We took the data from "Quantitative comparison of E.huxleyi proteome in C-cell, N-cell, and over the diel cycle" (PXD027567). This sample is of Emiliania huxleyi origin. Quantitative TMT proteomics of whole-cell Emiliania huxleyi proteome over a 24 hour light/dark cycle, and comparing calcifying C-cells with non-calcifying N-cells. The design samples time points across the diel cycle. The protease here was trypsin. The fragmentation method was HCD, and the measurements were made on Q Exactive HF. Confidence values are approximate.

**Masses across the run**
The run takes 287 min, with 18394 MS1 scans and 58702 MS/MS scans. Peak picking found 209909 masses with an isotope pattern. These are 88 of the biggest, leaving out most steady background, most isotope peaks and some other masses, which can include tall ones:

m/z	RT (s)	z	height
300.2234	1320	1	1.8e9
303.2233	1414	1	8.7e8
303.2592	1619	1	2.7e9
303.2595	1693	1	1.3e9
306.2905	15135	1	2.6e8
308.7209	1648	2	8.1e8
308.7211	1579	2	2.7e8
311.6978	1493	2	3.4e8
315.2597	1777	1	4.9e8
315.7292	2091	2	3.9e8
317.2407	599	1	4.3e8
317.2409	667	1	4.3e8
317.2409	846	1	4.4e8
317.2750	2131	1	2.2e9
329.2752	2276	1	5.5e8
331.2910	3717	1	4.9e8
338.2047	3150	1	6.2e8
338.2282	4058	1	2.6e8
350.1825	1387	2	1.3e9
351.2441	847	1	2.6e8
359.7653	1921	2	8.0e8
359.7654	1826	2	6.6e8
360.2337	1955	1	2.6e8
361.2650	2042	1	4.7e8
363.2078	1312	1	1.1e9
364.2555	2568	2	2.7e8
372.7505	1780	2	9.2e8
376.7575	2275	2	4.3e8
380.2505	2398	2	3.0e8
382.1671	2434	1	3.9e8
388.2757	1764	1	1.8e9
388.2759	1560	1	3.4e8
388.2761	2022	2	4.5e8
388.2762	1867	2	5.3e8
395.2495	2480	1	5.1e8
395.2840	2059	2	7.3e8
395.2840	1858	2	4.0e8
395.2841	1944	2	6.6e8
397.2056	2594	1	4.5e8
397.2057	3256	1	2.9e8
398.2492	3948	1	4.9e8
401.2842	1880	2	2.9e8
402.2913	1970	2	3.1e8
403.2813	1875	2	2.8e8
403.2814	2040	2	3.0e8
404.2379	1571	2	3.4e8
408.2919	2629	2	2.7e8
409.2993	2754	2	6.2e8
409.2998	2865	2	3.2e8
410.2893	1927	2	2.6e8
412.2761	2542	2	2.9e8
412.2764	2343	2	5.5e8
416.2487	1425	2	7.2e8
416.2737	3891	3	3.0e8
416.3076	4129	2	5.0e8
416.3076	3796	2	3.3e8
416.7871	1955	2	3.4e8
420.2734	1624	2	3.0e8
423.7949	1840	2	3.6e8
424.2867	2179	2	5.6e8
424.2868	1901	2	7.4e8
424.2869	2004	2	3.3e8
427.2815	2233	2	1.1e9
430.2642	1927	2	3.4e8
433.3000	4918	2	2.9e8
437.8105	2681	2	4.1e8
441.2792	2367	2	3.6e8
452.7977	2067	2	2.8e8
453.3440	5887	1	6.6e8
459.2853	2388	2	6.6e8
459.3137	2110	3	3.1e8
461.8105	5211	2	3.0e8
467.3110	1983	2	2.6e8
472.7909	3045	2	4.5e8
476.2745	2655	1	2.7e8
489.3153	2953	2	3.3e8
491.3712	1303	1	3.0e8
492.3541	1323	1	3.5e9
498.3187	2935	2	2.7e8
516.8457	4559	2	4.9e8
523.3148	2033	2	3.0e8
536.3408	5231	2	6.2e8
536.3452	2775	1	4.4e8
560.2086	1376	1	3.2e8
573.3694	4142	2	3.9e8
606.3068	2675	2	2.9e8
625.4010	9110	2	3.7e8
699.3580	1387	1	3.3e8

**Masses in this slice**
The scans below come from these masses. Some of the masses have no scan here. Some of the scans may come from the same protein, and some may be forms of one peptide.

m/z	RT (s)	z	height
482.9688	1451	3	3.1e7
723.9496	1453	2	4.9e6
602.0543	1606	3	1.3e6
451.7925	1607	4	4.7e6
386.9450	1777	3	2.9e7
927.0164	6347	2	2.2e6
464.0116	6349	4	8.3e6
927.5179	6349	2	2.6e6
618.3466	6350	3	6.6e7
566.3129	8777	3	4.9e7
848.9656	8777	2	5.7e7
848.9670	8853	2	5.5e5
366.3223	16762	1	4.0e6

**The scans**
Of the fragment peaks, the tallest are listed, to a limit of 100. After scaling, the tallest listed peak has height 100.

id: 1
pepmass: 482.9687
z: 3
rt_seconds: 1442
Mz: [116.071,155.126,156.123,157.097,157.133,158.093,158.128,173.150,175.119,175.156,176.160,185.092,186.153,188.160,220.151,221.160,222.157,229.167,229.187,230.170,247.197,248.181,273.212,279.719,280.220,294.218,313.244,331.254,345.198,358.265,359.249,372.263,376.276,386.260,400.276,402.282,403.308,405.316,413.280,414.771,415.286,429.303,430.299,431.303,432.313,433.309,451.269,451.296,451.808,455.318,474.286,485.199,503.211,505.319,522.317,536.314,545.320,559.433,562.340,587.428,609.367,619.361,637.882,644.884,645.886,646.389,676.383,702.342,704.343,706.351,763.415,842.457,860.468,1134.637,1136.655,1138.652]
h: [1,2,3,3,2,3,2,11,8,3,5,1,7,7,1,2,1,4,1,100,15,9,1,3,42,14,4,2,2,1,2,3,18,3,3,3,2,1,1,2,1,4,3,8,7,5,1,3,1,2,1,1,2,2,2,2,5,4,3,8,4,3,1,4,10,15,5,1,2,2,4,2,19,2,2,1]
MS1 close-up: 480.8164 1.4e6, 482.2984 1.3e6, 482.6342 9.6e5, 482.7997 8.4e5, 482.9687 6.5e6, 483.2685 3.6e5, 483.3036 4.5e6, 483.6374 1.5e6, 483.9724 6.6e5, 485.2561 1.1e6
Putative peptide: [TMT6plex]-K[TMT6plex]PSGGGEK[TMT6plex]
Confidence in the match: secure, 99%
From: Histone H2B (EMIHUDRAFT_114964, R1ECB0)
Peak annotations:
y1 +K[TMT6plex]: 376.276
y2 +E: 505.319
y3 +G: 562.340
y4 +G: 619.361
y5 +G: 676.383
y6 +S: 763.415
y7 +P: 860.468
b1 +[TMT6plex]-K[TMT6plex]: 587.428
b1++: 294.218
b3++ +PS: 386.260
b4++ +G: 414.771
b7++ +GGE: 536.314
y1-H2O: 358.265
y1-NH3: 359.249
y7-H2O: 842.457
a1: 559.433
int PSGGGE: 485.199
intact tag: 230.170

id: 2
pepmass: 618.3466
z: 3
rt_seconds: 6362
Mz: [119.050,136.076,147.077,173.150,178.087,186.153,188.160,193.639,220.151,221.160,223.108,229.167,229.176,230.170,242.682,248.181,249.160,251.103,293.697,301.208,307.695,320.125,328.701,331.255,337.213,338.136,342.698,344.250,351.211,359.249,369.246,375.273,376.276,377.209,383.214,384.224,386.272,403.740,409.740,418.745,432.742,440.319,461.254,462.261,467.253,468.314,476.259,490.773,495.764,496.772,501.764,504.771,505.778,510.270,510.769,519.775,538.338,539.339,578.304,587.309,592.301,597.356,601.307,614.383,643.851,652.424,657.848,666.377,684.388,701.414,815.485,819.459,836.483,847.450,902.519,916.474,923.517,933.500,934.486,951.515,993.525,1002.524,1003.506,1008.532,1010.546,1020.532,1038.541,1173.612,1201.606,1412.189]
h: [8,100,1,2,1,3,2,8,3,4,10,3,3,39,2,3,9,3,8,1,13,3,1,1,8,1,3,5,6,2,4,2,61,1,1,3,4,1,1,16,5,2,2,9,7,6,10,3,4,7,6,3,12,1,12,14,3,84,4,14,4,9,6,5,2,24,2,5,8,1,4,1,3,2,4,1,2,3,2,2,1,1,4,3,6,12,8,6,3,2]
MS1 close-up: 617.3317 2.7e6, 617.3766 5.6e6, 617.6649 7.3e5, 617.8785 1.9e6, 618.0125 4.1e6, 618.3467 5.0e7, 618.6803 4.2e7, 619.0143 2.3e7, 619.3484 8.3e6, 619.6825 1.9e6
Putative peptide: [TMT6plex]-RVESYSSYIYK[TMT6plex]
Confidence in the match: secure, 99%
From: Histone H2B (EMIHUDRAFT_114964, R1ECB0)
Peak annotations:
y1 +K[TMT6plex]: 376.276
y2 +Y: 539.339
y3 +I: 652.424
y4 +Y: 815.485
y5 +S: 902.519
b1 +[TMT6plex]-R: 386.272
b1++: 193.639
b3 +VE: 614.383
b3++: 307.695
b4 +S: 701.414
b4++: 351.211
b5++ +Y: 432.742
b6 +S: 951.515
b6++: 476.259
b7 +S: 1038.541
b7++: 519.775
b8 +Y: 1201.606
b8++: 601.307
b9++ +I: 657.848
y1-NH3: 359.249
b2-NH3: 468.314
b3-NH3: 597.356
b4-NH3: 684.388
b4-NH3++: 342.698
b5-NH3: 847.450
b6-H2O: 933.500
b6-NH3: 934.486
b6-H2O++: 467.253
b7-H2O: 1020.532
b7-H2O++: 510.769
b8-H2O++: 592.301
a6: 923.517
a7: 1010.546
a8: 1173.612
int SY-CO: 223.108
int SY: 251.103
int SYS-H2O: 320.125
int SYS: 338.136
Imm-Y: 136.076
intact tag: 230.170

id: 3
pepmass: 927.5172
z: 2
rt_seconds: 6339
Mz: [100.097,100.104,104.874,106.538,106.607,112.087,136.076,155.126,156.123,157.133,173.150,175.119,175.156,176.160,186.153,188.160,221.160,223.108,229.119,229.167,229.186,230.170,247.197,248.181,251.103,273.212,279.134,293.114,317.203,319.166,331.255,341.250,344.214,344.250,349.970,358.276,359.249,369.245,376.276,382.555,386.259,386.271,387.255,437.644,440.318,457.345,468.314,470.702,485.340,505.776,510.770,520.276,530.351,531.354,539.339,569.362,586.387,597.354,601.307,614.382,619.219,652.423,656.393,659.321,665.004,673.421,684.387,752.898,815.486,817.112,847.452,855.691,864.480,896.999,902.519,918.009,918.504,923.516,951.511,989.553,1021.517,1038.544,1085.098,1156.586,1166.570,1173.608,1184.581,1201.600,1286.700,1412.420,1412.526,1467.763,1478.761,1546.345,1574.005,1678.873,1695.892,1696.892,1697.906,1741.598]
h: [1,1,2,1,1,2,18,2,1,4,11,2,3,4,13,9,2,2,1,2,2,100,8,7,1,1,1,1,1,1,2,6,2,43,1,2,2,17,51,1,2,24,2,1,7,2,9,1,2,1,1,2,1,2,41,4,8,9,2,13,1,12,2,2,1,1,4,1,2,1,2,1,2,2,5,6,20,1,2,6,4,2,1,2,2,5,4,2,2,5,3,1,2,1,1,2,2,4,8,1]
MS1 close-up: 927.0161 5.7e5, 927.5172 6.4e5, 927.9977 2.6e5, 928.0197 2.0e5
Putative peptide: [TMT6plex]-RVESYSSYIYK[TMT6plex] picked at isotope +1
Confidence in the match: secure, 99%
From: Histone H2B (EMIHUDRAFT_114964, R1ECB0)
Peak annotations:
y1 +K[TMT6plex]: 376.276
y2 +Y: 539.339
y3 +I: 652.423
y4 +Y: 815.486
y5 +S: 902.519
y6 +S: 989.553
y10: 1467.763
b1 +[TMT6plex]-R: 386.271
b2 +V: 485.340
b3 +E: 614.382
b5 +SY: 864.480
b6 +S: 951.511
b7 +S: 1038.544
b8 +Y: 1201.600
b8++: 601.307
y1-NH3: 359.249
b2-NH3: 468.314
b3-NH3: 597.354
b4-NH3: 684.387
b5-NH3: 847.452
b7-NH3: 1021.517
b7-H2O++: 510.770
b8-NH3: 1184.581
a1: 358.276
a2: 457.345
a3: 586.387
a6: 923.516
a8: 1173.608
prec-H2O++: 918.009
prec-NH3++: 918.504
int SY-CO: 223.108
int VE: 229.119
int SY: 251.103
Imm-R-NH3: 112.087
Imm-Y: 136.076
intact tag: 230.170

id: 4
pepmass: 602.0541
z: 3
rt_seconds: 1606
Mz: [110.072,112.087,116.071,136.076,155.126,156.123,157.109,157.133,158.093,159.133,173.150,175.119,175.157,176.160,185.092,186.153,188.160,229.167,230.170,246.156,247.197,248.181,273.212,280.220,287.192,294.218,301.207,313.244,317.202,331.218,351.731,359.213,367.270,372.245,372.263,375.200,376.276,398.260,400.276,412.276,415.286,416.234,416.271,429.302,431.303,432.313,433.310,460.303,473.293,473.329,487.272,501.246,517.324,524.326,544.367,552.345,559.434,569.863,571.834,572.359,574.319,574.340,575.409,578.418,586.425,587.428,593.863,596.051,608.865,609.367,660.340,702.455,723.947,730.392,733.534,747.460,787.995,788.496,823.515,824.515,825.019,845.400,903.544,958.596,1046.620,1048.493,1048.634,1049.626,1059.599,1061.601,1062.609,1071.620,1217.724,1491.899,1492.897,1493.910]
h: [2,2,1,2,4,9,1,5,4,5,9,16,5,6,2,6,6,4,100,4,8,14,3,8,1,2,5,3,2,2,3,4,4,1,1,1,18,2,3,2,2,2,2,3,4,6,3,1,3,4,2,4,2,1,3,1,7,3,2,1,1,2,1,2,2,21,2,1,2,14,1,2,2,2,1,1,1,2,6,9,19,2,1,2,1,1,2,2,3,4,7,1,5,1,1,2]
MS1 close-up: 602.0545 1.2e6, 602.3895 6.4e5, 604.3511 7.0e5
Against scan 1, this peptide measures about 357.26 Da heavier. The peaks in common include scan 1's b1, b1++ and y1. Shifted by that mass: scan 1's y7 to 1217.724 (y8 here).
Putative peptide: [TMT6plex]-K[TMT6plex]PSGGGEK[TMT6plex]K[TMT6plex]
Confidence in the match: probable, 95%
From: Histone H2B (EMIHUDRAFT_114964, R1ECB0)
Peak annotations:
y1 +K[TMT6plex]: 376.276
y2 +K[TMT6plex]: 733.534
y2++: 367.270
y4++ +GE: 460.303
y6++ +GG: 517.324
y8 +PS: 1217.724
y8++: 609.367
b1 +[TMT6plex]-K[TMT6plex]: 587.428
b1++: 294.218
b7: 1071.620
a1: 559.434
prec-H2O+++: 596.051
intact tag: 230.170

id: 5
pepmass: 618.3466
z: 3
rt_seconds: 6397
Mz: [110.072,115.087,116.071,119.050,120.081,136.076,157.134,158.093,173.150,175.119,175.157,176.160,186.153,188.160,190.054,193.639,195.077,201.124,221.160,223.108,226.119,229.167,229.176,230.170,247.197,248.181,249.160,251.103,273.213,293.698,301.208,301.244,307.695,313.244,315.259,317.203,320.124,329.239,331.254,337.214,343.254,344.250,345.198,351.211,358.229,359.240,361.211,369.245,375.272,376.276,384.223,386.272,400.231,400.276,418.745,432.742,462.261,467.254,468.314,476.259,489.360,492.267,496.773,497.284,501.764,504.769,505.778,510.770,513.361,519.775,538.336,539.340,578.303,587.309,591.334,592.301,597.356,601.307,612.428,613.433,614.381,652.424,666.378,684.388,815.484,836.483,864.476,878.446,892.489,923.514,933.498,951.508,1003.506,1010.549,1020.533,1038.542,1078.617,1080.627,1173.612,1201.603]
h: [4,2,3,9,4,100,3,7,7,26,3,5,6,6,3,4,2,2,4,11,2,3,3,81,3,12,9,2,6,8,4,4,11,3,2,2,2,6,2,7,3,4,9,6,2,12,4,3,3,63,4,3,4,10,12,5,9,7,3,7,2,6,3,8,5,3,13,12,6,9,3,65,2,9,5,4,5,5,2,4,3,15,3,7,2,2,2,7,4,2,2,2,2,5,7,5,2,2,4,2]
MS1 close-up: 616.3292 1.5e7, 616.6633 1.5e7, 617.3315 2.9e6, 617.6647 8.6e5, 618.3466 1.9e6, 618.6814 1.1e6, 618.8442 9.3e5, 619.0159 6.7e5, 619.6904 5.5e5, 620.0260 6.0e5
Same precursor as scan 2. Recurring here: that scan's b7, b7++, b8, b8++, y1, y2, y3 and y4.
Putative peptide: [TMT6plex]-RVESYSSYIYK[TMT6plex]
Confidence in the match: secure, 99%
From: Histone H2B (EMIHUDRAFT_114964, R1ECB0)
Peak annotations:
y1 +K[TMT6plex]: 376.276
y2 +Y: 539.340
y3 +I: 652.424
y4 +Y: 815.484
b1 +[TMT6plex]-R: 386.272
b1++: 193.639
b3 +VE: 614.381
b3++: 307.695
b4++ +S: 351.211
b5 +Y: 864.476
b5++: 432.742
b6 +S: 951.508
b6++: 476.259
b7 +S: 1038.542
b7++: 519.775
b8 +Y: 1201.603
b8++: 601.307
b2-NH3: 468.314
b3-NH3: 597.356
b4-NH3: 684.388
b6-H2O: 933.498
b6-H2O++: 467.254
b7-H2O: 1020.533
b7-H2O++: 510.770
b8-H2O++: 592.301
a5: 836.483
a6: 923.514
a7: 1010.549
a8: 1173.612
int SY-CO: 223.108
int SY: 251.103
Imm-Y: 136.076
intact tag: 230.170

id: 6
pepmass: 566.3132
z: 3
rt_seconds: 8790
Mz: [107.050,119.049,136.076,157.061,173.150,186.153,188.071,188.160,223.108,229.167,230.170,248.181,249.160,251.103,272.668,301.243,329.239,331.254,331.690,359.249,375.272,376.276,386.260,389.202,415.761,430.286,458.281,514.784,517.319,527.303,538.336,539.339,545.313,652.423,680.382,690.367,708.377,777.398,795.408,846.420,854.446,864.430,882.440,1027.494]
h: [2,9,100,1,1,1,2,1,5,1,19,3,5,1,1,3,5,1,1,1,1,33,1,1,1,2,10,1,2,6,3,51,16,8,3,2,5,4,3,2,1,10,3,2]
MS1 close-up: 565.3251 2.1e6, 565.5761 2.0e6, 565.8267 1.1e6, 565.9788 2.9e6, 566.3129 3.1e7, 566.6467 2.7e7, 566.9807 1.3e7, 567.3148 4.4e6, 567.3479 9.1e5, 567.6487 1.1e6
Against scan 2, the neutral mass is about 156.10 Da lighter. Recurring here: scan 2's y1, y2 and y3. Moved by the same mass: scan 2's b3 to 458.281 (b2 here), b4 to 545.313 (b3 here), b6 to 795.408 (b5 here), b7 to 882.440 (b6 here).
Putative peptide: [TMT6plex]-VESYSSYIYK[TMT6plex]
Confidence in the match: secure, 99%
From: Histone H2B (EMIHUDRAFT_114964, R1ECB0)
Peak annotations:
y1 +K[TMT6plex]: 376.276
y2 +Y: 539.339
y3 +I: 652.423
b1 +[TMT6plex]-V: 329.239
b2 +E: 458.281
b3 +S: 545.313
b4 +Y: 708.377
b5 +S: 795.408
b6 +S: 882.440
y1-NH3: 359.249
b3-H2O: 527.303
b4-H2O: 690.367
b5-H2O: 777.398
b6-H2O: 864.430
b7-H2O: 1027.494
a1: 301.243
a2: 430.286
a3: 517.319
a4: 680.382
a6: 854.446
int SY-CO: 223.108
int SY: 251.103
Imm-Y: 136.076
intact tag: 230.170

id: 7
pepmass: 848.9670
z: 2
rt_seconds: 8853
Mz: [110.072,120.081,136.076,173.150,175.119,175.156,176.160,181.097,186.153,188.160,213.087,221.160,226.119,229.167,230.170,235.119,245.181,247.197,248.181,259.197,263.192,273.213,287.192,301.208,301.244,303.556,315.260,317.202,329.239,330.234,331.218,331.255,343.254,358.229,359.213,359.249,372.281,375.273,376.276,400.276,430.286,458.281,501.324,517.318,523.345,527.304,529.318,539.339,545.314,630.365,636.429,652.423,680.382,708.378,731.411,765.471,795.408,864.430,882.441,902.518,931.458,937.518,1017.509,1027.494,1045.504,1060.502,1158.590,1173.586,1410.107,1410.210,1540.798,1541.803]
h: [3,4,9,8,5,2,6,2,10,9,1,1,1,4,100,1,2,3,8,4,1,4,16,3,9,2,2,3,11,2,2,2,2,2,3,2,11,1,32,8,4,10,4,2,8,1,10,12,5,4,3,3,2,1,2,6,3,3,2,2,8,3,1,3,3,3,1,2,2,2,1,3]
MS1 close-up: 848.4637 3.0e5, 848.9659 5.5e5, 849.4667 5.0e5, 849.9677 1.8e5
The same neutral mass as scan 6, at another charge. Recurring here: that scan's b2, b3, b4, b5, b6, y1, y2 and y3.
Putative peptide: [TMT6plex]-VESYSSYIYK[TMT6plex]
Confidence in the match: secure, 99%
From: Histone H2B (EMIHUDRAFT_114964, R1ECB0)
Peak annotations:
y1 +K[TMT6plex]: 376.276
y2 +Y: 539.339
y3 +I: 652.423
y5 +SY: 902.518
b1 +[TMT6plex]-V: 329.239
b2 +E: 458.281
b3 +S: 545.314
b4 +Y: 708.378
b5 +S: 795.408
b6 +S: 882.441
b7 +Y: 1045.504
b8 +I: 1158.590
y1-NH3: 359.249
b3-H2O: 527.304
b6-H2O: 864.430
b7-H2O: 1027.494
a1: 301.244
a2: 430.286
a3: 517.318
a4: 680.382
a7: 1017.509
Imm-Y: 136.076
intact tag: 230.170

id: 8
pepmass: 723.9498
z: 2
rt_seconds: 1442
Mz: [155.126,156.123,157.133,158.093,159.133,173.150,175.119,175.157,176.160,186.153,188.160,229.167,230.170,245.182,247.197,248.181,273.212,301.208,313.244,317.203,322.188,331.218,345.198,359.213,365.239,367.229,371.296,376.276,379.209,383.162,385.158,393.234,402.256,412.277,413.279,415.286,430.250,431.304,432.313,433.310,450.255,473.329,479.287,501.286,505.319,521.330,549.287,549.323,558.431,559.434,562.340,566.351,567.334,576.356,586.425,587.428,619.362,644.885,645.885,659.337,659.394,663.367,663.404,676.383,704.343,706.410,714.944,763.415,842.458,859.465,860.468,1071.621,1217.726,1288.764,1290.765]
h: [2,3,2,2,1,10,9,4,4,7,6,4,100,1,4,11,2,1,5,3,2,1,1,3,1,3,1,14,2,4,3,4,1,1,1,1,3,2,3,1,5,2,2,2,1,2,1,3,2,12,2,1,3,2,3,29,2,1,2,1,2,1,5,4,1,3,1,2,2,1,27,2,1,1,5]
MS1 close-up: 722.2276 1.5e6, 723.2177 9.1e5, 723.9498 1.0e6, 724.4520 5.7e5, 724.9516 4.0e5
The same neutral mass as scan 1, at another charge and at about the same time. The peaks in common include that scan's b1, y1, y2, y3, y4, y5, y6 and y7.
Putative peptide: [TMT6plex]-K[TMT6plex]PSGGGEK[TMT6plex]
Confidence in the match: secure, 99%
From: Histone H2B (EMIHUDRAFT_114964, R1ECB0)
Peak annotations:
y1 +K[TMT6plex]: 376.276
y2 +E: 505.319
y3 +G: 562.340
y4 +G: 619.362
y5 +G: 676.383
y6 +S: 763.415
y7 +P: 860.468
b1 +[TMT6plex]-K[TMT6plex]: 587.428
b7: 1071.621
y7-H2O: 842.458
a1: 559.434
prec-H2O++: 714.944
intact tag: 230.170

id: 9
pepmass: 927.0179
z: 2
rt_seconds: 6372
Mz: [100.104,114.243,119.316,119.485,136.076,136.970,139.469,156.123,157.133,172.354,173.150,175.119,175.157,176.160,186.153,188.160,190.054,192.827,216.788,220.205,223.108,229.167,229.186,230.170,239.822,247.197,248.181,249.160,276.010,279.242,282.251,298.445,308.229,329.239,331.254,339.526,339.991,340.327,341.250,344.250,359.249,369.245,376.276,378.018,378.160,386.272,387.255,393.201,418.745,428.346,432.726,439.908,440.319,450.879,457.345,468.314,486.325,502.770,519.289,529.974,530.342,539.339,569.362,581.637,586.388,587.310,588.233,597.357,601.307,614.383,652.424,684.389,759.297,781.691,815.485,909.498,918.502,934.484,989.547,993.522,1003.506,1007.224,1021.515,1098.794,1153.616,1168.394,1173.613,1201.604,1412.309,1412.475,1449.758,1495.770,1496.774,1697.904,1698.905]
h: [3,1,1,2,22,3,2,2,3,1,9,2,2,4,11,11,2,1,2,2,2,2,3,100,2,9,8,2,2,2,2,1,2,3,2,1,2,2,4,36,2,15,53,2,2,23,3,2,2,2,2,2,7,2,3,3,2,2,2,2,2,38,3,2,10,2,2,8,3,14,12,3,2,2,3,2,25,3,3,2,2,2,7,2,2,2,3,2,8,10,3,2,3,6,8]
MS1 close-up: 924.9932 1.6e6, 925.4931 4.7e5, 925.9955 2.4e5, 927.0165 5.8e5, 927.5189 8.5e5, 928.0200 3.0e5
The same neutral mass as scan 2, in a different charge state and at about the same time. The peaks in common include that scan's b1, b3, b8, b8++, y1, y2, y3 and y4.
Putative peptide: [TMT6plex]-RVESYSSYIYK[TMT6plex]
Confidence in the match: secure, 99%
From: Histone H2B (EMIHUDRAFT_114964, R1ECB0)
Peak annotations:
y1 +K[TMT6plex]: 376.276
y2 +Y: 539.339
y3 +I: 652.424
y4 +Y: 815.485
y6 +SS: 989.547
b1 +[TMT6plex]-R: 386.272
b3 +VE: 614.383
b8: 1201.604
b8++: 601.307
y1-NH3: 359.249
y10-H2O: 1449.758
b2-NH3: 468.314
b3-NH3: 597.357
b4-NH3: 684.389
b6-NH3: 934.484
b7-NH3: 1021.515
a2: 457.345
a3: 586.388
a8: 1173.613
prec-NH3++: 918.502
Imm-Y: 136.076
intact tag: 230.170

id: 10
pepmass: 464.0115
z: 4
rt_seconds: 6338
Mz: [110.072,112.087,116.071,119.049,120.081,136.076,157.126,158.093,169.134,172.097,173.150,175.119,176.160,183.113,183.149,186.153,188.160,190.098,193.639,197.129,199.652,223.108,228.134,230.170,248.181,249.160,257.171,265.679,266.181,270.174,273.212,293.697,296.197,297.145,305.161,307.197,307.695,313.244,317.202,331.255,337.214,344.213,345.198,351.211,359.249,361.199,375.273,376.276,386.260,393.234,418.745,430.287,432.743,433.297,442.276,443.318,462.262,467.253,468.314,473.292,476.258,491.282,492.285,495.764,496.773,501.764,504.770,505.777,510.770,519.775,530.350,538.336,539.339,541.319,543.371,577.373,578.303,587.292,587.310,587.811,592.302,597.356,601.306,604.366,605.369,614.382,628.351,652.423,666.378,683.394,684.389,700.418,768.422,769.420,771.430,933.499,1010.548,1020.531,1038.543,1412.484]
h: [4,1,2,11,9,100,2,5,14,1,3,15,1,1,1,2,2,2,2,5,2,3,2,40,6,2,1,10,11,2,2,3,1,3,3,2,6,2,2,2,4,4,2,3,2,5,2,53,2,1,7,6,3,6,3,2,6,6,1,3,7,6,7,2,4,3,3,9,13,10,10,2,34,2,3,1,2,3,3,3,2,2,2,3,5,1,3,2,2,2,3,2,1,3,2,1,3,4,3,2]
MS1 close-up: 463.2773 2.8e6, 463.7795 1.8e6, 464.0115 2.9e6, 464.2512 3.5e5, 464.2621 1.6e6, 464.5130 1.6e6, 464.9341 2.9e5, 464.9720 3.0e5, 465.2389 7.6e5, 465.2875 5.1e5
Same neutral mass as scan 2, in a different charge state and at about the same time. The peaks in common include scan 2's b5++, b6++, b7, b7++, b8++, y1, y2 and y3.
Putative peptide: [TMT6plex]-RVESYSSYIYK[TMT6plex]
Confidence in the match: secure, 99%
From: Histone H2B (EMIHUDRAFT_114964, R1ECB0)
Peak annotations:
y1 +K[TMT6plex]: 376.276
y2 +Y: 539.339
y2++: 270.174
y3 +I: 652.423
b1++ +[TMT6plex]-R: 193.639
b3 +VE: 614.382
b3++: 307.695
b4++ +S: 351.211
b5++ +Y: 432.743
b6++ +S: 476.258
b7 +S: 1038.543
b7++: 519.775
b8++ +Y: 601.306
y1-NH3: 359.249
b2-NH3: 468.314
b3-NH3: 597.356
b4-NH3: 684.389
b6-H2O: 933.499
b6-H2O++: 467.253
b7-H2O: 1020.531
b7-H2O++: 510.770
b8-H2O++: 592.302
a7: 1010.548
Imm-R-NH3: 112.087
Imm-Y: 136.076
intact tag: 230.170

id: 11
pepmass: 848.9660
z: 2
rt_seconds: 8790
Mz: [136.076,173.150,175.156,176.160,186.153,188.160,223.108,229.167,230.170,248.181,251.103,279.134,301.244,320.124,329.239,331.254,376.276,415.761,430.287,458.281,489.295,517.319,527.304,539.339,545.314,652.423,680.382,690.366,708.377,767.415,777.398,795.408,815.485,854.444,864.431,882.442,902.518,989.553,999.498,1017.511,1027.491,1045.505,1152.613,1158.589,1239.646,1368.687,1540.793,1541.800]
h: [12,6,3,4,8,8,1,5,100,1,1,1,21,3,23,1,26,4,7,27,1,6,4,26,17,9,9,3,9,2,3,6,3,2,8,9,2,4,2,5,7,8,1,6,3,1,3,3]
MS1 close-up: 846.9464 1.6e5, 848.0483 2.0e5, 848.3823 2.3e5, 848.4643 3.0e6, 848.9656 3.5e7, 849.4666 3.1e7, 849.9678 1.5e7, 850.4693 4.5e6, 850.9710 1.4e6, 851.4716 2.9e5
Same neutral mass as scan 6, in a different charge state and at about the same time. Recurring here: that scan's b2, b3, b4, b5, b6, y1, y2 and y3.
Putative peptide: [TMT6plex]-VESYSSYIYK[TMT6plex]
Confidence in the match: secure, 99%
From: Histone H2B (EMIHUDRAFT_114964, R1ECB0)
Peak annotations:
y1 +K[TMT6plex]: 376.276
y2 +Y: 539.339
y3 +I: 652.423
y4 +Y: 815.485
y5 +S: 902.518
y6 +S: 989.553
y7 +Y: 1152.613
y8 +S: 1239.646
y9 +E: 1368.687
b1 +[TMT6plex]-V: 329.239
b2 +E: 458.281
b3 +S: 545.314
b4 +Y: 708.377
b5 +S: 795.408
b6 +S: 882.442
b7 +Y: 1045.505
b8 +I: 1158.589
b3-H2O: 527.304
b4-H2O: 690.366
b5-H2O: 777.398
b6-H2O: 864.431
b7-H2O: 1027.491
a1: 301.244
a2: 430.287
a3: 517.319
a4: 680.382
a5: 767.415
a6: 854.444
a7: 1017.511
int SY-CO: 223.108
int SY: 251.103
Imm-Y: 136.076
intact tag: 230.170

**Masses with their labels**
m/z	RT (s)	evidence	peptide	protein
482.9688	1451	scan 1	[TMT6plex]-K[TMT6plex]PSGGGEK[TMT6plex]	Histone H2B (R1ECB0)
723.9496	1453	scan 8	[TMT6plex]-K[TMT6plex]PSGGGEK[TMT6plex]	Histone H2B (R1ECB0)
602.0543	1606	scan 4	[TMT6plex]-K[TMT6plex]PSGGGEK[TMT6plex]K[TMT6plex]	Histone H2B (R1ECB0)
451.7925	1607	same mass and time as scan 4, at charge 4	[TMT6plex]-K[TMT6plex]PSGGGEK[TMT6plex]K[TMT6plex]	Histone H2B (R1ECB0)
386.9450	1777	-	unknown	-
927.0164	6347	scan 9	[TMT6plex]-RVESYSSYIYK[TMT6plex]	Histone H2B (R1ECB0)
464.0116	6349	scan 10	[TMT6plex]-RVESYSSYIYK[TMT6plex]	Histone H2B (R1ECB0)
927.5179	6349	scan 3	[TMT6plex]-RVESYSSYIYK[TMT6plex] picked at isotope +1	Histone H2B (R1ECB0)
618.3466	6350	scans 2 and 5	[TMT6plex]-RVESYSSYIYK[TMT6plex]	Histone H2B (R1ECB0)
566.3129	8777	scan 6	[TMT6plex]-VESYSSYIYK[TMT6plex]	Histone H2B (R1ECB0)
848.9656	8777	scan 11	[TMT6plex]-VESYSSYIYK[TMT6plex]	Histone H2B (R1ECB0)
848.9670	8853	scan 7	[TMT6plex]-VESYSSYIYK[TMT6plex]	Histone H2B (R1ECB0)
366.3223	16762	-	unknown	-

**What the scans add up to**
- Scans 1, 2, 3, 4, 5, 6, 7, 8, 9, 10 and 11: 4 peptides of Histone H2B (EMIHUDRAFT_114964, R1ECB0). These scans cover residues 15-23 and 28-38 of its 120 residues.